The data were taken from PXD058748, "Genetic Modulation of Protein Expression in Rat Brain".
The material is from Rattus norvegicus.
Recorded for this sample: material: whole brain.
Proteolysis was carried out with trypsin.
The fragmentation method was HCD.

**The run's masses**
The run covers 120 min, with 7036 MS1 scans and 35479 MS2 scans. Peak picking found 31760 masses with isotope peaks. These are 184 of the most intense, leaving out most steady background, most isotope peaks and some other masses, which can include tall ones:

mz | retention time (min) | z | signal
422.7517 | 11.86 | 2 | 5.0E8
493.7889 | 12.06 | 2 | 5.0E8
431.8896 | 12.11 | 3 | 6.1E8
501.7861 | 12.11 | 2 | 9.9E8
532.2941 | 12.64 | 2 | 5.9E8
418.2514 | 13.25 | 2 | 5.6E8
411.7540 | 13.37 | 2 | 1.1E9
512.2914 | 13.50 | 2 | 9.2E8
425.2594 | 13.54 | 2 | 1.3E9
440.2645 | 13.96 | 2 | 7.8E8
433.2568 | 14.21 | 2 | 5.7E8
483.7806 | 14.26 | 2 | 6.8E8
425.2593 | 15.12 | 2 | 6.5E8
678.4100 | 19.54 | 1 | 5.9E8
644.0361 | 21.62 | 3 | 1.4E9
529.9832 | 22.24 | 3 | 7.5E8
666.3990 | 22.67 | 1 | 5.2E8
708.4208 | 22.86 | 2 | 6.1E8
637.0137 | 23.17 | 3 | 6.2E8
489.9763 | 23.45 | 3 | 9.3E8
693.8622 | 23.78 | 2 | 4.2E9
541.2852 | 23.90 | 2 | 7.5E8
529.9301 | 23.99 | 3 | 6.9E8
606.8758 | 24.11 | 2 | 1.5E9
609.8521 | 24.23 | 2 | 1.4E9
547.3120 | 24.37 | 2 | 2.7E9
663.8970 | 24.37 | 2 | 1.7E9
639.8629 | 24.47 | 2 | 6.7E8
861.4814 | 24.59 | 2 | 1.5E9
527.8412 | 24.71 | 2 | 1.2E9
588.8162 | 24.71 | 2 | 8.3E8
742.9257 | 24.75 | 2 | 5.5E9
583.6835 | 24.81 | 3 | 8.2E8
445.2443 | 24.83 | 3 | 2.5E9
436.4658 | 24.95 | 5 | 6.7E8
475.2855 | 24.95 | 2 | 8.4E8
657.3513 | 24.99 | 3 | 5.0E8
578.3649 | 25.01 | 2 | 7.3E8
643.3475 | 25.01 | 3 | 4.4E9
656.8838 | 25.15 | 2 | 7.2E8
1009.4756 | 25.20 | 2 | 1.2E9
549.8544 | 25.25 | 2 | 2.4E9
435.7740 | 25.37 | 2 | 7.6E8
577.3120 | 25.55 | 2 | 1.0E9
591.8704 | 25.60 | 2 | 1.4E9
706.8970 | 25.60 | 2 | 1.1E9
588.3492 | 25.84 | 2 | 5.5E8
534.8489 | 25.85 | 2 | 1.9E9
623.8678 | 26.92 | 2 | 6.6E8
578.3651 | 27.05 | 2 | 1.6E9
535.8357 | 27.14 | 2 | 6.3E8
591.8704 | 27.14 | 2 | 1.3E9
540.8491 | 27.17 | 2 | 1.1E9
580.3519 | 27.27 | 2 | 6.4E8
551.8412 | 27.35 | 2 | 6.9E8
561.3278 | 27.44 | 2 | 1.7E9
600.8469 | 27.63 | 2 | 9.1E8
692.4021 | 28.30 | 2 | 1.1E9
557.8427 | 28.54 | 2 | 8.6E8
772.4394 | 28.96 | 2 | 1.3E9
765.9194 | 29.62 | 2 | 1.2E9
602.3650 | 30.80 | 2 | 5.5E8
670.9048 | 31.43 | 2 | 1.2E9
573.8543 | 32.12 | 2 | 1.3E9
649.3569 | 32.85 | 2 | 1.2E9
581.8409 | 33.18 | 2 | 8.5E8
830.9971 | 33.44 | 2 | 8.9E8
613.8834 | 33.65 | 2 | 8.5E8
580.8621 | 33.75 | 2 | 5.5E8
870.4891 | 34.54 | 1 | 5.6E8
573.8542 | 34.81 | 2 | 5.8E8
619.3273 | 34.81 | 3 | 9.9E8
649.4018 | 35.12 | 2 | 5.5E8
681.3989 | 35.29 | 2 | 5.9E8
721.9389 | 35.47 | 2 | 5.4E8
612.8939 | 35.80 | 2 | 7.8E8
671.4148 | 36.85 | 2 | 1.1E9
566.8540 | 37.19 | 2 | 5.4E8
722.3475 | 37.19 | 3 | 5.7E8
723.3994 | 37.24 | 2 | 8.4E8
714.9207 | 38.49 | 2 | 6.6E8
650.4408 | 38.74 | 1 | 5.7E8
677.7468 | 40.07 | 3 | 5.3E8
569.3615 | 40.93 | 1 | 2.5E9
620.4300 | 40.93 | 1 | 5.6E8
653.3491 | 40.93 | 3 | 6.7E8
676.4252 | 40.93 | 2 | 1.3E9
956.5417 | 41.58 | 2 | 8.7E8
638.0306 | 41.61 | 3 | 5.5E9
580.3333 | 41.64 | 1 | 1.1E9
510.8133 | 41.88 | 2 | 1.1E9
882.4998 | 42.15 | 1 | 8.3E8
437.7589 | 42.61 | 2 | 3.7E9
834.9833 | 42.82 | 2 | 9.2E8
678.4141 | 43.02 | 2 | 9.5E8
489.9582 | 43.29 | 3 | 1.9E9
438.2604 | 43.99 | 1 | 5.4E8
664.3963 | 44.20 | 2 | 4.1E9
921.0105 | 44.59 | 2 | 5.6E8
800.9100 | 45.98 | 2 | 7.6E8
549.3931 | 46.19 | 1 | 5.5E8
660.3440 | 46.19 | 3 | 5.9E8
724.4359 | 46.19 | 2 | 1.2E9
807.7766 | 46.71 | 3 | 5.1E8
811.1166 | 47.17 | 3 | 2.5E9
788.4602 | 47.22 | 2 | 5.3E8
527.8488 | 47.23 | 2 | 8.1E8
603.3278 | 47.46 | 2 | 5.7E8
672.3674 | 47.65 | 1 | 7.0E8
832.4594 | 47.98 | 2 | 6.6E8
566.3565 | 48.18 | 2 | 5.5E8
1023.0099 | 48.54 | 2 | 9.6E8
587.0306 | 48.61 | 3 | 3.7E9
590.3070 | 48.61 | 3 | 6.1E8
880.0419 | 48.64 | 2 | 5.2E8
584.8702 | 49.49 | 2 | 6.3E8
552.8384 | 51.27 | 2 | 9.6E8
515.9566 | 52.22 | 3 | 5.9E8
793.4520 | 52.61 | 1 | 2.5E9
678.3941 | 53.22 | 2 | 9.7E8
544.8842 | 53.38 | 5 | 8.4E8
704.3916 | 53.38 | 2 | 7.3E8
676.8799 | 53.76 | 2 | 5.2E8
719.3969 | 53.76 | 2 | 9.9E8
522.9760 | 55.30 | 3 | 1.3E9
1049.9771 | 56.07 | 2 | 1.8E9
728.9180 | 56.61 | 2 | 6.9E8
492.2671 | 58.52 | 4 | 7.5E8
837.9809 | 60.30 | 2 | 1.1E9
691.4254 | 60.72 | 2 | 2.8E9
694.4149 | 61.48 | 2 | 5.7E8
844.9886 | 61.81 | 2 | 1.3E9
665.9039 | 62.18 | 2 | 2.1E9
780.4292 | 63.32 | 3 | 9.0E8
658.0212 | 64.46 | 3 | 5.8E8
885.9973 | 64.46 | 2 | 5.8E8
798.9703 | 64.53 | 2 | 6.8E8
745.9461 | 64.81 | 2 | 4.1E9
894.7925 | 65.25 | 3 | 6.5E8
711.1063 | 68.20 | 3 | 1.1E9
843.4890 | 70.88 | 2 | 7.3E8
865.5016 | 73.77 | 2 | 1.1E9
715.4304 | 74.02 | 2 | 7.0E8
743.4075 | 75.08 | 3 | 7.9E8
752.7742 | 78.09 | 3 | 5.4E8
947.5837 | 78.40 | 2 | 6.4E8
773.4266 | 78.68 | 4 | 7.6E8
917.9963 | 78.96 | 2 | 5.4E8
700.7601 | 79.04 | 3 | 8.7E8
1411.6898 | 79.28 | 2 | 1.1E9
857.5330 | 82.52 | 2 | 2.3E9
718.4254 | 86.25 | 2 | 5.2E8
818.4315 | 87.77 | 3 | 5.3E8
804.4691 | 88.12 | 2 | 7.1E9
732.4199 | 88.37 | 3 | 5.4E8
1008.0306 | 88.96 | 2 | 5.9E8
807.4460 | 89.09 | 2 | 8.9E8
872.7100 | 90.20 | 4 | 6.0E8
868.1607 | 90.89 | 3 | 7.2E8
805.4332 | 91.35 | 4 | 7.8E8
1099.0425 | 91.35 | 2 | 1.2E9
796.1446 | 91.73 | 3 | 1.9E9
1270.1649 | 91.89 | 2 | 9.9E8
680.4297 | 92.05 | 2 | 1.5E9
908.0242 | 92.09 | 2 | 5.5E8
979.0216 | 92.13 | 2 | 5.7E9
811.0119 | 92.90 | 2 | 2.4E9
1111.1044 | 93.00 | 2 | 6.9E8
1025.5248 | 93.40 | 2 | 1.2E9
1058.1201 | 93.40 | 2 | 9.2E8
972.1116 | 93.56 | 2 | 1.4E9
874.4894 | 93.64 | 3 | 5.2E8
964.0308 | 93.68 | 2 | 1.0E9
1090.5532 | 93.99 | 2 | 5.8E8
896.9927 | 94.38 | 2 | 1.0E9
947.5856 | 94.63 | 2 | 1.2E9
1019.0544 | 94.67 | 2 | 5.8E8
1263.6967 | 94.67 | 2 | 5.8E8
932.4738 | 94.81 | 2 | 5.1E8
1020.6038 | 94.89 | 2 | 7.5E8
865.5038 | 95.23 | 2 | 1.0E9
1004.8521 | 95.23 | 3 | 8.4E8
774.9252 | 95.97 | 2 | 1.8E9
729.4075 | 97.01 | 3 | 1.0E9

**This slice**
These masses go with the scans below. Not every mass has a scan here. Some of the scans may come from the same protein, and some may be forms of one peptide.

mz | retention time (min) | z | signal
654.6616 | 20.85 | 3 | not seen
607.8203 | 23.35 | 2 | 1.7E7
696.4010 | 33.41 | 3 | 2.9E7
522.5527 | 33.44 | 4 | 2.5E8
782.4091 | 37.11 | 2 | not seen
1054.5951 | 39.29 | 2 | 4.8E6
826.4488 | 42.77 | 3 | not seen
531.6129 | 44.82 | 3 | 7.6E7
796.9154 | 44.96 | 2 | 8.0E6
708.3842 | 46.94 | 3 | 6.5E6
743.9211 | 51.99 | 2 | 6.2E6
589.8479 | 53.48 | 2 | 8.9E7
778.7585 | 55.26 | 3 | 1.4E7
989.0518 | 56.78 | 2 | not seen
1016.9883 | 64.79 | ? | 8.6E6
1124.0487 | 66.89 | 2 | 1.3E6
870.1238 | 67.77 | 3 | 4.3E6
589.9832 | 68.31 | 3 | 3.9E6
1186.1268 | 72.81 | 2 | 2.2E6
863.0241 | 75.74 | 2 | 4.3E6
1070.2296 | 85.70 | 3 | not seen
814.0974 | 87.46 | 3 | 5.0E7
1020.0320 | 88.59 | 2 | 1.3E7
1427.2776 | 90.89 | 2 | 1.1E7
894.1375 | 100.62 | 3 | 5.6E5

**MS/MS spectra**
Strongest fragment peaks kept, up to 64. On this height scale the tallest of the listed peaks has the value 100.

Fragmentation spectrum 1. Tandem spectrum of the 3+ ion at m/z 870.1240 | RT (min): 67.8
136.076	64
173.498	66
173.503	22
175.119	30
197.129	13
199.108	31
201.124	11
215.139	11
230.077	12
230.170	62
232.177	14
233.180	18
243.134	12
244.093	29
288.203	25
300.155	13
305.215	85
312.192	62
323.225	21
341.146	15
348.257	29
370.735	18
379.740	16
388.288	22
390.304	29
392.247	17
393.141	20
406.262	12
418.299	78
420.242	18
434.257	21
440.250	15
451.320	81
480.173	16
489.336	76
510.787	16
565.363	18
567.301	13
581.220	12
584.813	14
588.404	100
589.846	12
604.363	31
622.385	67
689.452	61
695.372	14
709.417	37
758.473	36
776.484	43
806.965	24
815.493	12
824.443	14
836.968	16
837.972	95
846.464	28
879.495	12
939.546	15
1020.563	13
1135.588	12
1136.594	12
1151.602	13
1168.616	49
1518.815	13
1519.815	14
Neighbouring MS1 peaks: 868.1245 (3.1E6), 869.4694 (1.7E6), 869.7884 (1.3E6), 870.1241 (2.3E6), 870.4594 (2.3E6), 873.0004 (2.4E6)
Ions assigned: 451.320 -> y1 +K(tmtpro), 565.363 -> y2 +N, 622.385 -> y3 +G, 709.417 -> y4 +S, 824.443 -> y5 +D, 418.299 -> b1 +(tmtpro)-L, 489.336 -> b2 +A, 588.404 -> b3 +V, 689.452 -> b4 +T, 776.484 -> b5 +S, 939.546 -> b6 +Y, 1168.616 -> b8 +ND, 1020.563 -> y7-CH4SO, 1135.588 -> y8-CH4SO, 758.473 -> b5-H2O, 390.304 -> a1, 201.124 -> int(VT), 230.077 -> int(ND), 244.093 -> int(QD), 393.141 -> int(YND), 480.173 -> int(SYND), 136.076 -> imm Y, 305.215 -> intact tag, 1136.594 -> y8-CH4SO 13C
Assignment: (tmtpro)-LAVTSYNDIQDLM(ox)DSGNK(tmtpro), 0.90

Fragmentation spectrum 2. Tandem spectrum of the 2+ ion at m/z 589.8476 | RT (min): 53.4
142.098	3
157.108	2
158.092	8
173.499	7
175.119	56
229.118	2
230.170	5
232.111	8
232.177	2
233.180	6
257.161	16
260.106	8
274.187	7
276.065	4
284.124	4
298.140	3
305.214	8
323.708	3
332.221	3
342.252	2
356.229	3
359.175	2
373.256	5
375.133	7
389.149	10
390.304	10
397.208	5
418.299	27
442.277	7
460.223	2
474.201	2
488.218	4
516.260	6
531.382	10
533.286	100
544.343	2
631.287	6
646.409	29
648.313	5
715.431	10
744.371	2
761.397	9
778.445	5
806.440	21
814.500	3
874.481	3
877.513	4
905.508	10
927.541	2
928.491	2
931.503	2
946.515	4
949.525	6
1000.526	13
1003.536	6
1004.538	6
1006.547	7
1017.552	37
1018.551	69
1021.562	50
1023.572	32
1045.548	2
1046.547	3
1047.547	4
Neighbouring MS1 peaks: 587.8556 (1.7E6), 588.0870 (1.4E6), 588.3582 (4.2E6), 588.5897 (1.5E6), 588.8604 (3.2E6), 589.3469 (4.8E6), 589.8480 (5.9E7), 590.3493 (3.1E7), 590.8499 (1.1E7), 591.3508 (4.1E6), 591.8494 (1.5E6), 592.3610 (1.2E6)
Ions assigned: 175.119 -> y1 +R, 274.187 -> y2 +V, 373.256 -> y3 +V, 533.286 -> y4 +C(cam), 648.313 -> y5 +D, 761.397 -> y6 +L, 418.299 -> b1 +(tmtpro)-L, 531.382 -> b2 +L, 646.409 -> b3 +D, 806.440 -> b4 +C(cam), 905.508 -> b5 +V, 157.108 -> y1-H2O, 158.092 -> y1-NH3, 257.161 -> y2-NH3, 356.229 -> y3-NH3, 516.260 -> y4-NH3, 631.287 -> y5-NH3, 744.371 -> y6-NH3, 390.304 -> a1, 778.445 -> a4, 877.513 -> a5, 229.118 -> int(LD), 232.111 -> int(C(cam)V-CO), 260.106 -> int(C(cam)V), 276.065 -> int(DC(cam)), 359.175 -> int(C(cam)VV), 375.133 -> int(DC(cam)V), 389.149 -> int(LDC(cam)), 474.201 -> int(DC(cam)VV), 488.218 -> int(LDC(cam)V), 305.214 -> intact tag
Assignment: (tmtpro)-LLDC(cam)VVR, 0.60; else (tmtpro)-IIDC(cam)VVR, 0.40
I/L variants: identical fragment masses.

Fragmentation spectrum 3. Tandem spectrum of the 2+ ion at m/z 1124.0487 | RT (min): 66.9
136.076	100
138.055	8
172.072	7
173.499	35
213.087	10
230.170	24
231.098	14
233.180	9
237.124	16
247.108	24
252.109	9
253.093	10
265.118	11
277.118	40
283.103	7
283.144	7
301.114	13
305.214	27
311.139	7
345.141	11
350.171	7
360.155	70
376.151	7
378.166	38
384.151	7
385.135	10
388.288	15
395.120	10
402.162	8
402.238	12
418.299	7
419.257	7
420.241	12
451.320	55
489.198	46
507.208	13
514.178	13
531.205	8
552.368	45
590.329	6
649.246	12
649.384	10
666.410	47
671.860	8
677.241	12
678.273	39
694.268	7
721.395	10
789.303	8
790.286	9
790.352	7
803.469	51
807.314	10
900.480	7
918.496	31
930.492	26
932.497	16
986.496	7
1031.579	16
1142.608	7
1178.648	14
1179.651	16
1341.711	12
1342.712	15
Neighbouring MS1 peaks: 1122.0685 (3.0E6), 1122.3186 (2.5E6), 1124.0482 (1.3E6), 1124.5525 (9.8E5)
Ions assigned: 451.320 -> y1 +K(tmtpro), 552.368 -> y2 +T, 666.410 -> y3 +N, 803.469 -> y4 +H, 918.496 -> y5 +D, 1031.579 -> y6 +I, 1178.648 -> y7 +F, 1341.711 -> y8 +Y, 277.118 -> b2 +(ac)-AY, 378.166 -> b3 +T, 507.208 -> b4 +E, 678.273 -> b6 +NG, 807.314 -> b7 +E, 649.384 -> y3-NH3, 900.480 -> y5-H2O, 360.155 -> b3-H2O, 489.198 -> b4-H2O, 789.303 -> b7-H2O, 790.286 -> b7-NH3, 350.171 -> a3, 172.072 -> int(NG), 213.087 -> int(TE-H2O), 231.098 -> int(TE), 237.124 -> int(YT-CO), 247.108 -> int(YT-H2O), 252.109 -> int(HN), 253.093 -> int(DH), 265.118 -> int(YT), 283.103 -> int(ENG-H2O), 283.144 -> int(YF-CO), 301.114 -> int(ENG), 311.139 -> int(YF), 345.141 -> int(TEN), 402.162 -> int(TENG), 136.076 -> imm Y, 305.214 -> intact tag, 1179.651 -> y7 13C, 1342.712 -> y8 13C
Assignment: (ac)-AYTENGEVYFIDHNTK(tmtpro), 0.99

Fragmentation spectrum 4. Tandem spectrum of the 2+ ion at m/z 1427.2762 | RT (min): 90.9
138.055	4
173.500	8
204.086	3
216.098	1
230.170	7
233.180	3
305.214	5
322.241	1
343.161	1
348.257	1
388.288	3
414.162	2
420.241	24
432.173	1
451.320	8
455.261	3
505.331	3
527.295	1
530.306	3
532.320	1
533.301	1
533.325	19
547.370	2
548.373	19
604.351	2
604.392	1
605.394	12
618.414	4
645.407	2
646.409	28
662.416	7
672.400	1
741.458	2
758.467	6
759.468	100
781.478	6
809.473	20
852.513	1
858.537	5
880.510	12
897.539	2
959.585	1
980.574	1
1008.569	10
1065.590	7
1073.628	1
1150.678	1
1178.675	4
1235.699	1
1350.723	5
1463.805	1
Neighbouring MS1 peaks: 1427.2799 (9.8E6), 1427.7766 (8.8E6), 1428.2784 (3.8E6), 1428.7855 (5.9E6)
Ions assigned: 451.320 -> y1 +K(tmtpro), 548.373 -> y2 +P, 605.394 -> y3 +G, 662.416 -> y4 +G, 759.468 -> y5 +P, 858.537 -> y6 +V, 959.585 -> y7 +T, 1073.628 -> y8 +N, 420.241 -> b1 +(tmtpro)-D, 533.325 -> b2 +L, 646.409 -> b3 +L, 809.473 -> b4 +Y, 880.510 -> b5 +A, 1008.569 -> b6 +Q, 1065.590 -> b7 +G, 1178.675 -> b8 +L, 1235.699 -> b9 +G, 1350.723 -> b10 +D, 1463.805 -> b11 +I, 505.331 -> a2, 618.414 -> a3, 781.478 -> a4, 852.513 -> a5, 980.574 -> a6, 1150.678 -> a8, 216.098 -> int(TN), 343.161 -> int(GLGD), 432.173 -> int(TDTN), 305.214 -> intact tag
Assignment: (tmtpro)-DLLYAQGLGDITDTNTVPGGPK(tmtpro), 0.99

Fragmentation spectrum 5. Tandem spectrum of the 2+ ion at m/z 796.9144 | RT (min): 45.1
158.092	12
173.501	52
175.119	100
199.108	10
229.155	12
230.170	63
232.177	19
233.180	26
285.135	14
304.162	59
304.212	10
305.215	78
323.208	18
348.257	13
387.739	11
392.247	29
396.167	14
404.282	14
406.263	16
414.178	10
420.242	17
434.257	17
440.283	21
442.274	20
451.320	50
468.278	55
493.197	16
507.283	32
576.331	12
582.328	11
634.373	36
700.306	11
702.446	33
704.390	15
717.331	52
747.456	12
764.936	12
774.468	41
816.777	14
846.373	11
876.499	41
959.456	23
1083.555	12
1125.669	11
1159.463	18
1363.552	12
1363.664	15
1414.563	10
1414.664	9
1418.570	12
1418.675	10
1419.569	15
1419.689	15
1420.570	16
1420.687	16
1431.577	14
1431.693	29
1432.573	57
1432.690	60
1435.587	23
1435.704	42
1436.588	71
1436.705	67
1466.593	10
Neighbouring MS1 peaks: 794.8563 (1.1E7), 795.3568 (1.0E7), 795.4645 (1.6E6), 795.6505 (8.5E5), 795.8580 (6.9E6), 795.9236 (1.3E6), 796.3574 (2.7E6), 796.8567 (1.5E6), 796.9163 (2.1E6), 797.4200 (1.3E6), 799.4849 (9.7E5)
Ions assigned: 175.119 -> y1 +R, 304.162 -> y2 +E, 717.331 -> y5 +HFE, 846.373 -> y6 +E, 959.456 -> y7 +L, 392.247 -> b1 +(tmtpro)-S, 634.373 -> b3 +IE, 747.456 -> b4 +L, 876.499 -> b5 +E, 507.283 -> b6++ +H, 158.092 -> y1-NH3, 700.306 -> y5-NH3, 396.167 -> int(EHF-H2O), 414.178 -> int(EHF), 305.215 -> intact tag
Assignment: (tmtpro)-SIELEHFEER, 0.99

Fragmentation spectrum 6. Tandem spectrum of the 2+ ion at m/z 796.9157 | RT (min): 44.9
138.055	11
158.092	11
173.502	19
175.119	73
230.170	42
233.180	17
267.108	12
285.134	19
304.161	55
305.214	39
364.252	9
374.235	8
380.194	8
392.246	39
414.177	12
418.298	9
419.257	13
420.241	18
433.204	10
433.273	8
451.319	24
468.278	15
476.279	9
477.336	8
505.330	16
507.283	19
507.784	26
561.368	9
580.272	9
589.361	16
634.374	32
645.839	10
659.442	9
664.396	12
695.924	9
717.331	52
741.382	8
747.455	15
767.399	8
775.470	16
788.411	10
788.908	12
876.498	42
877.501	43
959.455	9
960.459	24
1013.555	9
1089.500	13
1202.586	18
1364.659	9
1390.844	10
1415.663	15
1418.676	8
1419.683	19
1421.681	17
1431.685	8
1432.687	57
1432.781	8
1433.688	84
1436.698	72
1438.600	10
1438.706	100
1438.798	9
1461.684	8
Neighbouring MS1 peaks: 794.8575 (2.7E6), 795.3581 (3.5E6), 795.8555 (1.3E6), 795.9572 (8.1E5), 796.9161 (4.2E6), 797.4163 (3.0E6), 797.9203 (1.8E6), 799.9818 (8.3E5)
Same precursor as scan 5 and at about the same time. Shared peaks include that scan's b3, b4, b5, b6++, y1, y2, y5 and y7.
Ions assigned: 175.119 -> y1 +R, 304.161 -> y2 +E, 433.204 -> y3 +E, 580.272 -> y4 +F, 717.331 -> y5 +H, 959.455 -> y7 +LE, 392.246 -> b1 +(tmtpro)-S, 505.330 -> b2 +I, 634.374 -> b3 +E, 747.455 -> b4 +L, 876.498 -> b5 +E, 1013.555 -> b6 +H, 507.283 -> b6++, 158.092 -> y1-NH3, 364.252 -> a1, 477.336 -> a2, 380.194 -> int(LEH), 414.177 -> int(EHF), 305.214 -> intact tag, 877.501 -> b5 13C
Assignment: (tmtpro)-SIELEHFEER, 0.99

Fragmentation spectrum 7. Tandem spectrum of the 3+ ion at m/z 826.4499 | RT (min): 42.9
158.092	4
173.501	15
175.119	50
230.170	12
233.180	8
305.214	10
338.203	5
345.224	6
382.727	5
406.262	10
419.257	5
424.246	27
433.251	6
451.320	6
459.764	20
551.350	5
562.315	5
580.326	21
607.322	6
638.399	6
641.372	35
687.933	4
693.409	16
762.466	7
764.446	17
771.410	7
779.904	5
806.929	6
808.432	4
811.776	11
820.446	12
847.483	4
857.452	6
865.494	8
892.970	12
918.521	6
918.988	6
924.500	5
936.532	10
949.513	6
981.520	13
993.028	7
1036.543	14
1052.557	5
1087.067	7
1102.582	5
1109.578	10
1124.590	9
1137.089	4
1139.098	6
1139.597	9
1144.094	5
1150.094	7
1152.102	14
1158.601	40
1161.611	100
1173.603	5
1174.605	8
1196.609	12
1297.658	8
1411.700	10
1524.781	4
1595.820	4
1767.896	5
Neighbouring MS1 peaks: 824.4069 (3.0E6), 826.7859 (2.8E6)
Ions assigned: 175.119 -> y1 +R, 345.224 -> y3 +AV, 641.372 -> y6 +PAQ, 607.322 -> y13++, 771.410 -> y16++ +LNT, 806.929 -> y17++ +A, 857.452 -> y18++ +T, 892.970 -> y19++ +A, 949.513 -> y20++ +I, 993.028 -> y21++ +S, 1036.543 -> y22++ +S, 406.262 -> b1 +(tmtpro)-T, 580.326 -> b3 +SS, 693.409 -> b4 +I, 764.446 -> b5 +A, 865.494 -> b6 +T, 936.532 -> b7 +A, 918.988 -> b17++, 1102.582 -> b21++, 158.092 -> y1-NH3, 924.500 -> y9-NH3, 981.520 -> y10-NH3, 1052.557 -> y11-NH3, 1109.578 -> y12-NH3, 1196.609 -> y13-NH3, 1297.658 -> y14-NH3, 1411.700 -> y15-NH3, 1524.781 -> y16-NH3, 1595.820 -> y17-NH3, 1767.896 -> y19-NH3, 562.315 -> b3-H2O, 847.483 -> b6-H2O, 918.521 -> b7-H2O, 820.446 -> parent-H2O+++, 305.214 -> intact tag
Assignment: (tmtpro)-TSSIATALNTSGAGGSRPAQAVR, 0.99

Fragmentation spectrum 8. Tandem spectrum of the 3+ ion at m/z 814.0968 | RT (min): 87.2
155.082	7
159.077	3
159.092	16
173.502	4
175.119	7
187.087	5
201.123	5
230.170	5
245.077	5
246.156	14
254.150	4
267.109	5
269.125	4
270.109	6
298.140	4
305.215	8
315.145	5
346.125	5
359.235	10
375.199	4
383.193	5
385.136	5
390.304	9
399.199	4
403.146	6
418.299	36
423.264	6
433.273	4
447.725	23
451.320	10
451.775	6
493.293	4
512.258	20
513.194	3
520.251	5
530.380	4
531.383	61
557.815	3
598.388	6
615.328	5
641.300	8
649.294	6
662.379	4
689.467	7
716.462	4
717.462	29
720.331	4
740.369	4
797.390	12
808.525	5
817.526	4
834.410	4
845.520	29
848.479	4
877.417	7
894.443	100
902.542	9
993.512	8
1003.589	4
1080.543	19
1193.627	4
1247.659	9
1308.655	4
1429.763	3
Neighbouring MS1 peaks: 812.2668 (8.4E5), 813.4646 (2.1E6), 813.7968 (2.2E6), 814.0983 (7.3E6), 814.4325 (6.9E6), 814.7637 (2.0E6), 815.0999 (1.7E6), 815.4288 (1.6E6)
Ions assigned: 175.119 -> y1 +R, 246.156 -> y2 +A, 375.199 -> y3 +E, 512.258 -> y4 +H, 641.300 -> y5 +E, 740.369 -> y6 +V, 797.390 -> y7 +G, 399.199 -> y7++, 894.443 -> y8 +P, 447.725 -> y8++, 993.512 -> y9 +V, 1080.543 -> y10 +S, 1193.627 -> y11 +L, 1308.655 -> y12 +D, 418.299 -> b1 +(tmtpro)-I, 531.383 -> b2 +L, 717.462 -> b3 +W, 845.520 -> b4 +Q, 902.542 -> b5 +G, 1003.589 -> b6 +T, 1247.659 -> b8 +ED, 877.417 -> y8-NH3, 1429.763 -> b10-H2O, 390.304 -> a1, 689.467 -> a3, 817.526 -> a4, 155.082 -> int(PG), 159.077 -> int(GT), 201.123 -> int(LS), 245.077 -> int(ED), 254.150 -> int(VPG), 267.109 -> int(EH), 315.145 -> int(WQ), 346.125 -> int(TED), 383.193 -> int(PGVE), 403.146 -> int(GTED), 520.251 -> int(PGVEH), 649.294 -> int(PGVEHE), 159.092 -> imm W, 305.215 -> intact tag
Assignment: (tmtpro)-ILWQGTEDLSVPGVEHEAR, 0.99

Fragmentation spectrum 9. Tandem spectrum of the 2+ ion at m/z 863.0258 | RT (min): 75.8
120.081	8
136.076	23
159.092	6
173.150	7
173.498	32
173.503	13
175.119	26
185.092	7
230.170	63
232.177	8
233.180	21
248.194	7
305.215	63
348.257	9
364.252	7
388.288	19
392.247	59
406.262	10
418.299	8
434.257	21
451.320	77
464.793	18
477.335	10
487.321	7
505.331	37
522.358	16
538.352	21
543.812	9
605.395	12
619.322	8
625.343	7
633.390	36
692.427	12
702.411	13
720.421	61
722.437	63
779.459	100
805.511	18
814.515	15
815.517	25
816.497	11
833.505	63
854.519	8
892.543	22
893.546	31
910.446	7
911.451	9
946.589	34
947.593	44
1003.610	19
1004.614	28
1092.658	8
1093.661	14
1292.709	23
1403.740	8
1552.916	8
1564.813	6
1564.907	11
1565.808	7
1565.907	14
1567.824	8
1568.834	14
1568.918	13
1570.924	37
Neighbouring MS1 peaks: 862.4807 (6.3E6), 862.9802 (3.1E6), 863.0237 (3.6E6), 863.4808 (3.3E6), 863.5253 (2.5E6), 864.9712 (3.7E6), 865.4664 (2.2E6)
Ions assigned: 451.320 -> y1 +K(tmtpro), 538.352 -> y2 +S, 722.437 -> y4 +PS, 779.459 -> y5 +G, 892.543 -> y6 +L, 1092.658 -> y8 +SL, 392.247 -> b1 +(tmtpro)-S, 505.331 -> b2 +L, 633.390 -> b3 +Q, 720.421 -> b4 +S, 833.505 -> b5 +L, 946.589 -> b6 +L, 1003.610 -> b7 +G, 487.321 -> b2-H2O, 702.411 -> b4-H2O, 364.252 -> a1, 477.335 -> a2, 605.395 -> a3, 692.427 -> a4, 805.511 -> a5, 185.092 -> int(PS), 305.215 -> intact tag
Assignment: (tmtpro)-SLQSLLGPSSK(tmtpro), 0.99

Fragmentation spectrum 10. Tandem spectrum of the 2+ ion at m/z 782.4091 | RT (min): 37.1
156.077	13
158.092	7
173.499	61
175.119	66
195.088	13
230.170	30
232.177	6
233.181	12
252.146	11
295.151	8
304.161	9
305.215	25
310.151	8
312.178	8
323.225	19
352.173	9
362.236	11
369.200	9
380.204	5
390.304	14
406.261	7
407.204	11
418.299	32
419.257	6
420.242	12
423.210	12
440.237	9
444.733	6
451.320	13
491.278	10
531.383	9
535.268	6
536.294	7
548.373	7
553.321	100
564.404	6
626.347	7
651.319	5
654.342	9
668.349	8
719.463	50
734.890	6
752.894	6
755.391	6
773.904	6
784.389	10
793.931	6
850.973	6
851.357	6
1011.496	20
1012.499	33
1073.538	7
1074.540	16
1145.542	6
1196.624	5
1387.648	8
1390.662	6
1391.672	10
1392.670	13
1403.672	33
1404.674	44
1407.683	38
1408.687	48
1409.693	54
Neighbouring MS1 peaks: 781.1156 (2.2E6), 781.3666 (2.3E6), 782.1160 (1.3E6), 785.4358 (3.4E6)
Ions assigned: 175.119 -> y1 +R, 312.178 -> y2 +H, 369.200 -> y3 +G, 440.237 -> y4 +A, 553.321 -> y5 +I, 668.349 -> y6 +D, 1073.538 -> y9 +YEI, 362.236 -> b1 +(tmtpro)-G, 491.278 -> b2 +E, 654.342 -> b3 +Y, 1011.496 -> b6 +EID, 158.092 -> y1-NH3, 295.151 -> y2-NH3, 352.173 -> y3-NH3, 423.210 -> y4-NH3, 536.294 -> y5-NH3, 651.319 -> y6-NH3, 626.347 -> a3, 305.215 -> intact tag
Assignment: (tmtpro)-GEYEIDIAGHR, 0.99

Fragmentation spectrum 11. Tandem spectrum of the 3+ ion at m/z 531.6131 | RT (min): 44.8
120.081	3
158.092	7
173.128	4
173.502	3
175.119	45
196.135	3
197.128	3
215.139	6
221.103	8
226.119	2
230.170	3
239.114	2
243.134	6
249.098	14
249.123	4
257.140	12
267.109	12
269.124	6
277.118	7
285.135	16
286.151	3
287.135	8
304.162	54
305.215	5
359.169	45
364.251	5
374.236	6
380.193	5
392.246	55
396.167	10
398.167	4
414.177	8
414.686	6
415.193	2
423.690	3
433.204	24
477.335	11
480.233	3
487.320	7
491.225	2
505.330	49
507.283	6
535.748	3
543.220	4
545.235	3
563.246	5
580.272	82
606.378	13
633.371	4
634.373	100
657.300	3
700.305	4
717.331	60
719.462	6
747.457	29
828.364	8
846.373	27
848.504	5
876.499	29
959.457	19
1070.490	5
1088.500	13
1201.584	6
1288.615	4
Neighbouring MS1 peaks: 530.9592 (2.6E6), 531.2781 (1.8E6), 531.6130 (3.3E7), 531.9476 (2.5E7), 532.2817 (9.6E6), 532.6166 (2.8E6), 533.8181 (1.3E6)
Same neutral mass as scan 6, in a different charge state and at about the same time. Recurring here: that scan's b5, b6++, y1, y2, y3, y4, y5 and y7.
Ions assigned: 175.119 -> y1 +R, 304.162 -> y2 +E, 433.204 -> y3 +E, 580.272 -> y4 +F, 717.331 -> y5 +H, 359.169 -> y5++, 846.373 -> y6 +E, 423.690 -> y6++, 959.457 -> y7 +L, 480.233 -> y7++, 1088.500 -> y8 +E, 1201.584 -> y9 +I, 392.246 -> b1 +(tmtpro)-S, 505.330 -> b2 +I, 634.373 -> b3 +E, 747.457 -> b4 +L, 876.499 -> b5 +E, 507.283 -> b6++ +H, 158.092 -> y1-NH3, 286.151 -> y2-H2O, 287.135 -> y2-NH3, 415.193 -> y3-H2O, 563.246 -> y4-NH3, 700.305 -> y5-NH3, 828.364 -> y6-H2O, 414.686 -> y6-H2O++, 1070.490 -> y8-H2O, 535.748 -> y8-H2O++, 487.320 -> b2-H2O, 364.251 -> a1, 477.335 -> a2, 606.378 -> a3, 719.462 -> a4, 848.504 -> a5, 215.139 -> int(IE-CO), 239.114 -> int(EH-CO), 243.134 -> int(IE), 249.098 -> int(EH-H2O), 249.123 -> int(FE-CO), 257.140 -> int(HF-CO), 267.109 -> int(EH), 277.118 -> int(FE), 285.135 -> int(HF), 380.193 -> int(LEH), 396.167 -> int(EHF-H2O), 414.177 -> int(EHF), 543.220 -> int(EHFE), 120.081 -> imm F, 305.215 -> intact tag
Assignment: (tmtpro)-SIELEHFEER, 0.99

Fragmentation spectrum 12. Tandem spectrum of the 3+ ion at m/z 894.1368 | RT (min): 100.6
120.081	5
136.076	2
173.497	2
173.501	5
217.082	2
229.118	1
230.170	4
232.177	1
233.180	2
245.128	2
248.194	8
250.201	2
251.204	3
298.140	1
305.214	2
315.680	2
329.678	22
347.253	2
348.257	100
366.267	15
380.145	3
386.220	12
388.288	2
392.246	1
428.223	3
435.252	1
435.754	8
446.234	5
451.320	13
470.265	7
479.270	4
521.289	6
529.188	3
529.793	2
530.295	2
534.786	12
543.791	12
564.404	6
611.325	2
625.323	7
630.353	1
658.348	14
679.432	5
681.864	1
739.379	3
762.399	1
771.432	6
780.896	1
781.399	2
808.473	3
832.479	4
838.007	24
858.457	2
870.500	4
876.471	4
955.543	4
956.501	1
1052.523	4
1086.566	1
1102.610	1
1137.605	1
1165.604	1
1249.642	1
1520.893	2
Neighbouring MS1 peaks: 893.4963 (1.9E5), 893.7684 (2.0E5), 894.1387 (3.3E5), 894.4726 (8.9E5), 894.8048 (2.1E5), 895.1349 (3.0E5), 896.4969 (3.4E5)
Ions assigned: 451.320 -> y1 +K(tmtpro), 564.404 -> y2 +L, 679.432 -> y3 +D, 808.473 -> y4 +E, 955.543 -> y5 +F, 1102.610 -> y6 +F, 392.246 -> b1 +(tmtpro)-S, 521.289 -> b2 +E, 658.348 -> b3 +H, 329.678 -> b3++, 771.432 -> b4 +I, 386.220 -> b4++, 870.500 -> b5 +V, 435.754 -> b5++, 479.270 -> b6++ +S, 1086.566 -> b7 +E, 543.791 -> b7++, 1249.642 -> b8 +Y, 625.323 -> b8++, 681.864 -> b9++ +I, 739.379 -> b10++ +D, 470.265 -> b6-H2O++, 534.786 -> b7-H2O++, 780.896 -> b11-H2O++, 630.353 -> a3, 217.082 -> int(SE), 229.118 -> int(ID), 380.145 -> int(SEY), 120.081 -> imm F, 136.076 -> imm Y, 305.214 -> intact tag, 781.399 -> b11-H2O++ 13C
Assignment: (tmtpro)-SEHIVSEYIDTFFEDLK(tmtpro), 0.99

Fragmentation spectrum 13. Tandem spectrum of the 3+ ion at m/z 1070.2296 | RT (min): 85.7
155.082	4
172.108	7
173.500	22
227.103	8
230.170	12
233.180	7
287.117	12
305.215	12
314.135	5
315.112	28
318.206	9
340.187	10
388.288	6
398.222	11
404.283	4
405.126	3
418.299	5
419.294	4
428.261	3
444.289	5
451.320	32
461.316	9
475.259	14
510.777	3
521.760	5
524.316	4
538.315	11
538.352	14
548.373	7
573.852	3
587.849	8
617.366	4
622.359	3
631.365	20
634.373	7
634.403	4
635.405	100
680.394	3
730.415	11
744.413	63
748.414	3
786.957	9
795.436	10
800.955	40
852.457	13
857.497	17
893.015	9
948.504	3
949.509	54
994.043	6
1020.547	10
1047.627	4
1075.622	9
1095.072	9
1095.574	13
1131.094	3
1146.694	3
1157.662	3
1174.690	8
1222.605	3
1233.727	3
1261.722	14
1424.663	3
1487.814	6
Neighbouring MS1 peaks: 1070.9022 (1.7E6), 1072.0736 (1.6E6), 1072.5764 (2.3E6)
Ions assigned: 451.320 -> y1 +K(tmtpro), 538.352 -> y2 +S, 635.405 -> y3 +P, 318.206 -> y3++, 795.436 -> y4 +C(cam), 398.222 -> y4++, 852.457 -> y5 +G, 949.509 -> y6 +P, 475.259 -> y6++, 1020.547 -> y7 +A, 510.777 -> y7++, 1222.605 -> y9 +SD, 1424.663 -> y11 +SD, 461.316 -> b1 +(tmtpro)-R, 1075.622 -> b6, 538.315 -> b6++, 1174.690 -> b7 +V, 587.849 -> b7++, 1261.722 -> b8 +S, 631.365 -> b8++, 1487.814 -> b10 +PE, 744.413 -> b10++, 800.955 -> b11++ +L, 857.497 -> b12++ +L, 893.015 -> b13++ +A, 994.043 -> b15++ +SD, 1095.072 -> b17++ +SD, 1157.662 -> b7-NH3, 622.359 -> b8-H2O++, 1047.627 -> a6, 1146.694 -> a7, 1233.727 -> a8, 155.082 -> int(PG), 227.103 -> int(PE), 314.135 -> int(SPE), 315.112 -> int(PGC(cam)), 340.187 -> int(PEL), 405.126 -> int(SDSD), 305.215 -> intact tag, 1095.574 -> b17++ 13C
Assignment: (tmtpro)-RPLFQEVSPELLASDSDAPGC(cam)PSK(tmtpro), 0.99

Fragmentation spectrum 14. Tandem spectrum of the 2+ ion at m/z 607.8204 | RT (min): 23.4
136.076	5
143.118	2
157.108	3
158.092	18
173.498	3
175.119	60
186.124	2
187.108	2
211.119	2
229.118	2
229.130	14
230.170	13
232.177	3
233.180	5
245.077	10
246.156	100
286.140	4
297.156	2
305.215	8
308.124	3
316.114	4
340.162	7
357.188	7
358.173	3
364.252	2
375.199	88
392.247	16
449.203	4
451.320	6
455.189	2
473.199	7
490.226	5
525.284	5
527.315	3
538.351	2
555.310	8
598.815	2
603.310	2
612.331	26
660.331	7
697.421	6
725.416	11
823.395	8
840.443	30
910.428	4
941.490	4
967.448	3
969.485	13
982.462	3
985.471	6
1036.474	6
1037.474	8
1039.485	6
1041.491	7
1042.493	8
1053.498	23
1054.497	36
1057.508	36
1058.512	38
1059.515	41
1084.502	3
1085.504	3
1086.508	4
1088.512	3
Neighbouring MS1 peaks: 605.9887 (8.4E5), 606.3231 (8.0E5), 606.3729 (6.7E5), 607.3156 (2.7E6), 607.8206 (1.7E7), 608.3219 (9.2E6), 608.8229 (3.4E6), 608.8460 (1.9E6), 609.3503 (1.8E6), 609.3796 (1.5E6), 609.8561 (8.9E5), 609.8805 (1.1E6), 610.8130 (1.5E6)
Ions assigned: 175.119 -> y1 +R, 246.156 -> y2 +A, 375.199 -> y3 +E, 490.226 -> y4 +D, 603.310 -> y5 +I, 660.331 -> y6 +G, 823.395 -> y7 +Y, 392.247 -> b1 +(tmtpro)-S, 555.310 -> b2 +Y, 612.331 -> b3 +G, 725.416 -> b4 +I, 840.443 -> b5 +D, 969.485 -> b6 +E, 157.108 -> y1-H2O, 158.092 -> y1-NH3, 229.130 -> y2-NH3, 357.188 -> y3-H2O, 358.173 -> y3-NH3, 473.199 -> y4-NH3, 364.252 -> a1, 527.315 -> a2, 697.421 -> a4, 941.490 -> a6, 598.815 -> parent-H2O++, 229.118 -> int(ID), 245.077 -> int(DE), 286.140 -> int(GID), 316.114 -> int(DEA), 449.203 -> int(YGID), 136.076 -> imm Y, 305.215 -> intact tag
Assignment: (tmtpro)-SYGIDEAR, 0.99

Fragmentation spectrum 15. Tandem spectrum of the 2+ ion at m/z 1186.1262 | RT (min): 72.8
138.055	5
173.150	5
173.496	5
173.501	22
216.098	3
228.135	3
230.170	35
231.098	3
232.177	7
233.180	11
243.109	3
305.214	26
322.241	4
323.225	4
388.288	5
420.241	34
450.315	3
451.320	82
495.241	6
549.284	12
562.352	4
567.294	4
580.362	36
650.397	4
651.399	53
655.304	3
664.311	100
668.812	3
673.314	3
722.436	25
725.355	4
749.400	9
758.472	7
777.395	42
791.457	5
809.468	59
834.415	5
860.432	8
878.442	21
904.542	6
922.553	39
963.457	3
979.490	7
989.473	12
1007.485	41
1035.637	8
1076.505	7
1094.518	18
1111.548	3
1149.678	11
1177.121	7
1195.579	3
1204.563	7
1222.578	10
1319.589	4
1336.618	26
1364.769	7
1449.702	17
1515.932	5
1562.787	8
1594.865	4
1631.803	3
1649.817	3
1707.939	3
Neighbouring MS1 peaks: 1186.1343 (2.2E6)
Ions assigned: 451.320 -> y1 +K(tmtpro), 580.362 -> y2 +E, 651.399 -> y3 +A, 722.436 -> y4 +A, 809.468 -> y5 +S, 922.553 -> y6 +L, 1035.637 -> y7 +I, 1149.678 -> y8 +N, 1364.769 -> y10 +SQ, 1594.865 -> y12 +TE, 1707.939 -> y13 +I, 420.241 -> b1 +(tmtpro)-D, 549.284 -> b2 +E, 664.311 -> b3 +D, 777.395 -> b4 +I, 878.442 -> b5 +T, 1007.485 -> b6 +E, 1094.518 -> b7 +S, 1222.578 -> b8 +Q, 1336.618 -> b9 +N, 1449.702 -> b10 +I, 1562.787 -> b11 +L, 1649.817 -> b12 +S, 562.352 -> y2-H2O, 791.457 -> y5-H2O, 904.542 -> y6-H2O, 860.432 -> b5-H2O, 989.473 -> b6-H2O, 1076.505 -> b7-H2O, 1204.563 -> b8-H2O, 1319.589 -> b9-NH3, 1631.803 -> b12-H2O, 749.400 -> a4, 979.490 -> a6, 1177.121 -> parent-H2O++, 216.098 -> int(SQ), 228.135 -> int(NI), 231.098 -> int(TE), 243.109 -> int(QN), 305.214 -> intact tag
Assignment: (tmtpro)-DEDITESQNILSAAEK(tmtpro), 0.99

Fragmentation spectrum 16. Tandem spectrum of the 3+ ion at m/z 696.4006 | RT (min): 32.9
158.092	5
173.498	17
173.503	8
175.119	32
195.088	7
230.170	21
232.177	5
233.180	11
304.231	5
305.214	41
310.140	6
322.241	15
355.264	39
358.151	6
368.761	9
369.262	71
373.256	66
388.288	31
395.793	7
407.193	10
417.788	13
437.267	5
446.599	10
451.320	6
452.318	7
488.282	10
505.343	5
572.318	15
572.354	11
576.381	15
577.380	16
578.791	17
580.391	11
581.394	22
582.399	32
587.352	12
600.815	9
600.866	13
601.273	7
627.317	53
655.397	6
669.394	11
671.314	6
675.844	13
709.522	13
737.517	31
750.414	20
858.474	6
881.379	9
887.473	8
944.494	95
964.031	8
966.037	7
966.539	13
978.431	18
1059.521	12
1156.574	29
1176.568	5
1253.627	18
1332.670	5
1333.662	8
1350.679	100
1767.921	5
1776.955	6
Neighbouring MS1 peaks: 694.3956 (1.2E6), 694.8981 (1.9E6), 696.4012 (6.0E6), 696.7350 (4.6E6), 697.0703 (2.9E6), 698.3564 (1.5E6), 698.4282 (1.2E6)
Ions assigned: 175.119 -> y1 +R, 373.256 -> y3 +VV, 488.282 -> y4 +D, 587.352 -> y5 +V, 750.414 -> y6 +Y, 887.473 -> y7 +H, 944.494 -> y8 +G, 1059.521 -> y9 +D, 1156.574 -> y10 +P, 578.791 -> y10++, 1253.627 -> y11 +P, 627.317 -> y11++, 1350.679 -> y12 +P, 675.844 -> y12++, 737.517 -> b1 +(tmtpro)-K(tmtpro), 369.262 -> b1++, 417.788 -> b2++ +P, 572.354 -> b5++ +PPD, 600.866 -> b6++ +G, 669.394 -> b7++ +H, 158.092 -> y1-NH3, 1332.670 -> y12-H2O, 1333.662 -> y12-NH3, 709.522 -> a1, 195.088 -> int(GH), 310.140 -> int(PPD), 358.151 -> int(GHY), 407.193 -> int(PPPD), 601.273 -> int(PPPDGH), 305.214 -> intact tag
Assignment: (tmtpro)-K(tmtpro)PPPDGHYVDVVR, 0.99

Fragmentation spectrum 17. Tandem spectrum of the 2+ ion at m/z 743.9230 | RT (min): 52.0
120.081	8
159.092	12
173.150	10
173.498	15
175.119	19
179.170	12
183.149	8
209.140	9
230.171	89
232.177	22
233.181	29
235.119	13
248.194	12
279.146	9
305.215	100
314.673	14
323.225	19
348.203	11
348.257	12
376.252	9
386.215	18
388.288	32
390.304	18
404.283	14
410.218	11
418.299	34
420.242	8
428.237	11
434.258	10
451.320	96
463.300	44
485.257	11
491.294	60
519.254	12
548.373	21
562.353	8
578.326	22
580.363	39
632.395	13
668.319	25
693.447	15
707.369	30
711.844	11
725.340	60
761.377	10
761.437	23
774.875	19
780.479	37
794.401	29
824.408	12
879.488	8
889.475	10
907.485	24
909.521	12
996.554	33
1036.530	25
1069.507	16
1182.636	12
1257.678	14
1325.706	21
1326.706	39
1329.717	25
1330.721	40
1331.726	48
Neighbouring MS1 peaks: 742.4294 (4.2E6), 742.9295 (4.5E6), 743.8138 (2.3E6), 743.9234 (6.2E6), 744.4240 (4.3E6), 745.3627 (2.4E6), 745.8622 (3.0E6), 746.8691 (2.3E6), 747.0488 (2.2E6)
Ions assigned: 451.320 -> y1 +K(tmtpro), 580.363 -> y2 +E, 693.447 -> y3 +L, 780.479 -> y4 +S, 909.521 -> y5 +E, 996.554 -> y6 +S, 491.294 -> b1 +(tmtpro)-W, 578.326 -> b2 +S, 707.369 -> b3 +E, 794.401 -> b4 +S, 907.485 -> b5 +L, 1036.530 -> b6 +E, 562.353 -> y2-H2O, 889.475 -> b5-H2O, 463.300 -> a1, 879.488 -> a5, 159.092 -> imm W, 305.215 -> intact tag
Assignment: (tmtpro)-WSESLEK(tmtpro), 0.99

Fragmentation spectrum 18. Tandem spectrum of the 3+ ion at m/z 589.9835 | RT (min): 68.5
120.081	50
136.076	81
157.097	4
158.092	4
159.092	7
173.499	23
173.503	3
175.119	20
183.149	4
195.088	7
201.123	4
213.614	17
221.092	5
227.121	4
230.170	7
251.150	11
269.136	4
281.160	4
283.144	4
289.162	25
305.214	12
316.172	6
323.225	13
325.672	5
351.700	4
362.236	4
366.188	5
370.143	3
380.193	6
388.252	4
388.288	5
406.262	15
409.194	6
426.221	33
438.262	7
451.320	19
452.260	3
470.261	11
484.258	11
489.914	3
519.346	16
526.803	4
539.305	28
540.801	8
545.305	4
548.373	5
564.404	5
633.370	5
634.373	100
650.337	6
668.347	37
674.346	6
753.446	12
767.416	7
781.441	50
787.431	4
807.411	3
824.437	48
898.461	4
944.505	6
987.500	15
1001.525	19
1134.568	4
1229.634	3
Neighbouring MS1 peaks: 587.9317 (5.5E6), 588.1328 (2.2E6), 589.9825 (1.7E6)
Ions assigned: 175.119 -> y1 +R, 289.162 -> y3 +GG, 426.221 -> y4 +H, 213.614 -> y4++, 539.305 -> y5 +L, 668.347 -> y6 +E, 767.416 -> y7 +V, 824.437 -> y8 +G, 987.500 -> y9 +Y, 1134.568 -> y10 +F, 406.262 -> b1 +(tmtpro)-T, 519.346 -> b2 +L, 634.373 -> b3 +D, 781.441 -> b4 +F, 944.505 -> b5 +Y, 1001.525 -> b6 +G, 1229.634 -> b8 +VE, 158.092 -> y1-NH3, 409.194 -> y4-NH3, 650.337 -> y6-H2O, 325.672 -> y6-H2O++, 807.411 -> y8-NH3, 753.446 -> a4, 157.097 -> int(GV), 195.088 -> int(HG), 221.092 -> int(YG), 251.150 -> int(LH), 380.193 -> int(ELH), 120.081 -> imm F, 136.076 -> imm Y, 305.214 -> intact tag
Assignment: (tmtpro)-TLDFYGVELHGGR, 0.99

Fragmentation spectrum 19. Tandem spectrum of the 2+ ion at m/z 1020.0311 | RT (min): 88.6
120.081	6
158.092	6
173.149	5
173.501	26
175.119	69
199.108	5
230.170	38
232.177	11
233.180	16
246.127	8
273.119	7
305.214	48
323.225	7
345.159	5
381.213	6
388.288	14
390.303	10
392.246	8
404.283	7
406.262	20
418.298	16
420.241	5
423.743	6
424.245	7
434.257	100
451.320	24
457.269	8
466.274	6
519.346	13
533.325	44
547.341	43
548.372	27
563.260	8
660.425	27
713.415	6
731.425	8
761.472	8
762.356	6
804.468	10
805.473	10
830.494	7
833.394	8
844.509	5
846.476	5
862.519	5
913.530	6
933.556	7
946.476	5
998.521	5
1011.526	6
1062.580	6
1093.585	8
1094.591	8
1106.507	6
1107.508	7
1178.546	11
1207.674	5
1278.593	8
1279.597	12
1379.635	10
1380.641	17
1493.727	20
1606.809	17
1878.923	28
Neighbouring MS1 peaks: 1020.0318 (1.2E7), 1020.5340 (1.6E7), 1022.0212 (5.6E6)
Ions assigned: 175.119 -> y1 +R, 563.260 -> y4 +C(cam)ID, 762.356 -> y6 +AQ, 833.394 -> y7 +A, 946.476 -> y8 +L, 1106.507 -> y9 +C(cam), 1278.593 -> y11 +TA, 1379.635 -> y12 +T, 434.257 -> b1 +(tmtpro)-E, 547.341 -> b2 +I, 660.425 -> b3 +L, 761.472 -> b4 +T, 862.519 -> b5 +T, 933.556 -> b6 +A, 1093.585 -> b7 +C(cam), 158.092 -> y1-NH3, 273.119 -> y2-NH3, 844.509 -> b5-H2O, 406.262 -> a1, 519.346 -> a2, 1011.526 -> parent-NH3++, 345.159 -> int(AC(cam)L), 305.214 -> intact tag, 1094.591 -> b7 13C, 1107.508 -> y9 13C, 1279.597 -> y11 13C
Assignment: (tmtpro)-EILTTAC(cam)LAAQC(cam)IDR, 0.99

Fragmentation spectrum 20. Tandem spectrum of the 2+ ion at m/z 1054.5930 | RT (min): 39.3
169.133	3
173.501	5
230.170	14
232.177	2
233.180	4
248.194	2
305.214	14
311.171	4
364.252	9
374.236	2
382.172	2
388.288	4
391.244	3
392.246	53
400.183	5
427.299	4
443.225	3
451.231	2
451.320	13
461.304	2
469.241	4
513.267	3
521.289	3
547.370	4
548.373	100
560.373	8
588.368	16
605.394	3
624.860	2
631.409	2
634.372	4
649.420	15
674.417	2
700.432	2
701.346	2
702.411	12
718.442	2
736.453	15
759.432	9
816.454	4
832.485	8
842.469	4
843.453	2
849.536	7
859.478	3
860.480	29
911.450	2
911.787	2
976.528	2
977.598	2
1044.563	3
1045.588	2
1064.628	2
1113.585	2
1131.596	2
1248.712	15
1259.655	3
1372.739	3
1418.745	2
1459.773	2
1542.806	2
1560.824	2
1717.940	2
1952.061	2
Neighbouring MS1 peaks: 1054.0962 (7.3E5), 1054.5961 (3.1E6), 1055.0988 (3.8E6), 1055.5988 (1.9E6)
Ions assigned: 451.320 -> y1 +K(tmtpro), 548.373 -> y2 +P, 649.420 -> y3 +T, 736.453 -> y4 +S, 849.536 -> y5 +L, 977.598 -> y6 +Q, 1064.628 -> y7 +S, 1248.712 -> y9 +PS, 624.860 -> y9++, 392.246 -> b1 +(tmtpro)-S, 588.368 -> b3 +PV, 702.411 -> b4 +N, 759.432 -> b5 +G, 860.480 -> b6 +T, 1044.563 -> b8 +PS, 1131.596 -> b9 +S, 1259.655 -> b10 +Q, 1372.739 -> b11 +L, 1459.773 -> b12 +S, 1560.824 -> b13 +T, 631.409 -> y3-H2O, 718.442 -> y4-H2O, 842.469 -> b6-H2O, 843.453 -> b6-NH3, 1113.585 -> b9-H2O, 1542.806 -> b13-H2O, 364.252 -> a1, 461.304 -> a2, 560.373 -> a3, 674.417 -> a4, 832.485 -> a6, 1045.588 -> parent-H2O++, 311.171 -> int(PVN), 400.183 -> int(PSSQ), 469.241 -> int(PVNGT), 513.267 -> int(PSSQL), 305.214 -> intact tag
Assignment: (tmtpro)-SPVNGTPSSQLSTPK(tmtpro), 0.99

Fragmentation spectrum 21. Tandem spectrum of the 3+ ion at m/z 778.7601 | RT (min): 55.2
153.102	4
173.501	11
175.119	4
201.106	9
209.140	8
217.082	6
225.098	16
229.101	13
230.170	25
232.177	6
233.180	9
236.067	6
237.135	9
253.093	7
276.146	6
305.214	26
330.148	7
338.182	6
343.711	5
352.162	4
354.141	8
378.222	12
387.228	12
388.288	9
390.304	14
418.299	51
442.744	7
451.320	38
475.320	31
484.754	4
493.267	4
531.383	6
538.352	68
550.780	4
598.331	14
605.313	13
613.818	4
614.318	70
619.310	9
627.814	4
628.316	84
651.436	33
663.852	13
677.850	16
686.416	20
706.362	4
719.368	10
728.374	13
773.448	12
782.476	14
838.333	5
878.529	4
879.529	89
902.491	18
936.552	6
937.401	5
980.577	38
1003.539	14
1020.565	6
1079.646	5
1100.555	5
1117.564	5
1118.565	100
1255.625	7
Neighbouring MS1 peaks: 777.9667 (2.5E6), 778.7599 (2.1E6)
Ions assigned: 451.320 -> y1 +K(tmtpro), 538.352 -> y2 +S, 651.436 -> y3 +I, 782.476 -> y4 +M, 879.529 -> y5 +P, 980.577 -> y6 +T, 1079.646 -> y7 +V, 418.299 -> b1 +(tmtpro)-L, 475.320 -> b2 +G, 686.416 -> b4 +PN, 773.448 -> b5 +S, 902.491 -> b6 +E, 1003.539 -> b7 +T, 1118.565 -> b8 +D, 1255.625 -> b9 +H, 628.316 -> b9++, 677.850 -> b10++ +V, 728.374 -> b11++ +T, 1100.555 -> b8-H2O, 619.310 -> b9-H2O++, 719.368 -> b11-H2O++, 390.304 -> a1, 201.106 -> int(PM-CO), 209.140 -> int(HV-CO), 217.082 -> int(SE), 225.098 -> int(DH-CO), 229.101 -> int(PM), 237.135 -> int(HV), 253.093 -> int(DH), 330.148 -> int(TPM), 338.182 -> int(HVT), 352.162 -> int(DHV), 354.141 -> int(TDH), 305.214 -> intact tag
Assignment: (tmtpro)-LGPNSETDHVTPMISK(tmtpro), 0.99

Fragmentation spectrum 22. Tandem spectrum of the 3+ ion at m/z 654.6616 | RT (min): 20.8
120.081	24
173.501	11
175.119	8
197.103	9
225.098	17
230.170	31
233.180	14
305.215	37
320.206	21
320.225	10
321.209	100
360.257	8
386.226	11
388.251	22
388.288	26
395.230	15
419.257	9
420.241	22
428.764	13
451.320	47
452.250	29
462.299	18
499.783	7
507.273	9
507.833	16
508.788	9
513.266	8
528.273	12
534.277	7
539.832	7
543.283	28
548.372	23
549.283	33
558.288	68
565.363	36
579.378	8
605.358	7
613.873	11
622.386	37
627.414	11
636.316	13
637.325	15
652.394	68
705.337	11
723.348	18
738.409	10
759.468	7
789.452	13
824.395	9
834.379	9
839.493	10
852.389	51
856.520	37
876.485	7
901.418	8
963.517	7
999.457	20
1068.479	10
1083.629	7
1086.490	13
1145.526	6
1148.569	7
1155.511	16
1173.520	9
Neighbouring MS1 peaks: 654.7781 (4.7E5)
Ions assigned: 451.320 -> y1 +K(tmtpro), 565.363 -> y2 +N, 652.394 -> y3 +S, 789.452 -> y4 +H, 395.230 -> y4++, 876.485 -> y5 +S, 963.517 -> y6 +S, 420.241 -> b1 +(tmtpro)-D, 549.283 -> b2 +E, 636.316 -> b3 +S, 723.348 -> b4 +S, 852.389 -> b5 +E, 999.457 -> b6 +F, 1086.490 -> b7 +S, 1173.520 -> b8 +S, 386.226 -> y4-H2O++, 705.337 -> b4-H2O, 834.379 -> b5-H2O, 1068.479 -> b7-H2O, 1155.511 -> b8-H2O, 824.395 -> a5, 1145.526 -> a8, 120.081 -> imm F, 305.215 -> intact tag
Assignment: (tmtpro)-DESSEFSSHSNK(tmtpro), 0.99

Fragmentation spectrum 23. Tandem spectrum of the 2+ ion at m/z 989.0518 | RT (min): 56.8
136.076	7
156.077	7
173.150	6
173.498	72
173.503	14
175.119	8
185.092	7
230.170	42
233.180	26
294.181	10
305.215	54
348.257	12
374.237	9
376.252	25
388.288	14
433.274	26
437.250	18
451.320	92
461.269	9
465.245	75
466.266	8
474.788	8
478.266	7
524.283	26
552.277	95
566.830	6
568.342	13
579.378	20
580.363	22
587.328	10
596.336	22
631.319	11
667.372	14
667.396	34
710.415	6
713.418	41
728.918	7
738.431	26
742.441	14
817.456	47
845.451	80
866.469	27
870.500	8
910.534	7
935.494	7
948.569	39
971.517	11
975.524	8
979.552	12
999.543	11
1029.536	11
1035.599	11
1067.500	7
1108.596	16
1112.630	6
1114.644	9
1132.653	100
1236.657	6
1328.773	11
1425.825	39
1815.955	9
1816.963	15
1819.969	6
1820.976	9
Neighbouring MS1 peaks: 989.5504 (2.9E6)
Ions assigned: 451.320 -> y1 +K(tmtpro), 580.363 -> y2 +E, 667.396 -> y3 +S, 738.431 -> y4 +A, 948.569 -> y6 +PL, 474.788 -> y6++, 1035.599 -> y7 +S, 1132.653 -> y8 +P, 566.830 -> y8++, 1328.773 -> y10 +PV, 1425.825 -> y11 +P, 713.418 -> y11++, 465.245 -> b1 +(tmtpro)-C(cam), 552.277 -> b2 +S, 845.451 -> b5 +PPV, 1029.536 -> b7 +PS, 1114.644 -> y8-H2O, 631.319 -> b3-H2O, 437.250 -> a1, 524.283 -> a2, 817.456 -> a5, 185.092 -> int(SP), 294.181 -> int(PPV), 466.266 -> int(PSPLA), 478.266 -> int(PPVPS), 305.215 -> intact tag
Assignment: (tmtpro)-C(cam)SPPVPSPLASEK(tmtpro), 0.99

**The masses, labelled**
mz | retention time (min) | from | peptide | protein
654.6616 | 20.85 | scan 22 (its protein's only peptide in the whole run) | (tmtpro)-DESSEFSSHSNK(tmtpro) | Paxbp1 (rests on one peptide)
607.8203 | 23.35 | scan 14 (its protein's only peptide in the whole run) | (tmtpro)-SYGIDEAR | Ptk2 (rests on one peptide)
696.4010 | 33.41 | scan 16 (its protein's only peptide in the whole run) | (tmtpro)-K(tmtpro)PPPDGHYVDVVR | Gsta4 (rests on one peptide)
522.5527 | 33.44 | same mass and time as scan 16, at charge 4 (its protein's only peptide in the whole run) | (tmtpro)-K(tmtpro)PPPDGHYVDVVR | Gsta4 (rests on one peptide)
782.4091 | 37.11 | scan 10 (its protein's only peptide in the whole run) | (tmtpro)-GEYEIDIAGHR | Pdpr (rests on one peptide)
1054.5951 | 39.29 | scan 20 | (tmtpro)-SPVNGTPSSQLSTPK(tmtpro) | Dclk2
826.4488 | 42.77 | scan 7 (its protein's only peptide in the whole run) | (tmtpro)-TSSIATALNTSGAGGSRPAQAVR | Mink1 (rests on one peptide)
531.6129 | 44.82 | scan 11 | (tmtpro)-SIELEHFEER | Dclk2
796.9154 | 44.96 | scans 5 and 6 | (tmtpro)-SIELEHFEER | Dclk2
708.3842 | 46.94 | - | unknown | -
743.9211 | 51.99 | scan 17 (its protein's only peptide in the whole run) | (tmtpro)-WSESLEK(tmtpro) | Rgs3 (rests on one peptide)
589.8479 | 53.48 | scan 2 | (tmtpro)-LLDC(cam)VVR (I or L uncertain) | Trio (or a close relative)
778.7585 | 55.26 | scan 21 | (tmtpro)-LGPNSETDHVTPMISK(tmtpro) | Trio
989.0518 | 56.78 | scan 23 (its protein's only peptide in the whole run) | (tmtpro)-C(cam)SPPVPSPLASEK(tmtpro) | Usp10 (rests on one peptide)
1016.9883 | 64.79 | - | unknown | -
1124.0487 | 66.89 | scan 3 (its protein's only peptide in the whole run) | (ac)-AYTENGEVYFIDHNTK(tmtpro) | RCG56244, isoform CRA_a (A6IBD5) (rests on one peptide)
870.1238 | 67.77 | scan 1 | (tmtpro)-LAVTSYNDIQDLM(ox)DSGNK(tmtpro) | Kif1a
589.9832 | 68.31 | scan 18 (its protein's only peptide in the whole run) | (tmtpro)-TLDFYGVELHGGR | Ptpn3 (rests on one peptide)
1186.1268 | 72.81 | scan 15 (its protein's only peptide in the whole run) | (tmtpro)-DEDITESQNILSAAEK(tmtpro) | Gstk1 (rests on one peptide)
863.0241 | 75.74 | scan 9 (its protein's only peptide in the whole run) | (tmtpro)-SLQSLLGPSSK(tmtpro) | Coro7 (rests on one peptide)
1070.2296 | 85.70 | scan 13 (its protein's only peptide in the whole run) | (tmtpro)-RPLFQEVSPELLASDSDAPGC(cam)PSK(tmtpro) | Magee1 (rests on one peptide)
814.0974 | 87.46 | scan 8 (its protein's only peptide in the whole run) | (tmtpro)-ILWQGTEDLSVPGVEHEAR | Pde6d (rests on one peptide)
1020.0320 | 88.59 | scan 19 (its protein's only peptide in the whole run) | (tmtpro)-EILTTAC(cam)LAAQC(cam)IDR | Mtmr9 (rests on one peptide)
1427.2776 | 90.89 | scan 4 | (tmtpro)-DLLYAQGLGDITDTNTVPGGPK(tmtpro) | Kif1a
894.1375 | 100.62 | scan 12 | (tmtpro)-SEHIVSEYIDTFFEDLK(tmtpro) | Trio

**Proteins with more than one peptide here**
- Scans 1 and 4: 2 peptides of Kinesin-like protein KIF1A (Kif1a, F1M4A4). These scans cover residues 184-201 and 381-402 of its 1707 residues.
- Scans 2, 12 and 21: 3 peptides of Triple functional domain protein (Trio, F1M0Z1). These scans cover residues 1047-1062, 2069-2085 and 2878-2884 of its 3100 residues. 1 of the peptides could also come from a close relative.
- Scans 5, 6, 11 and 20: 2 peptides of Serine/threonine-protein kinase DCLK2 (Dclk2, Q5MPA9). These scans cover residues 6-15 and 334-348 of its 767 residues.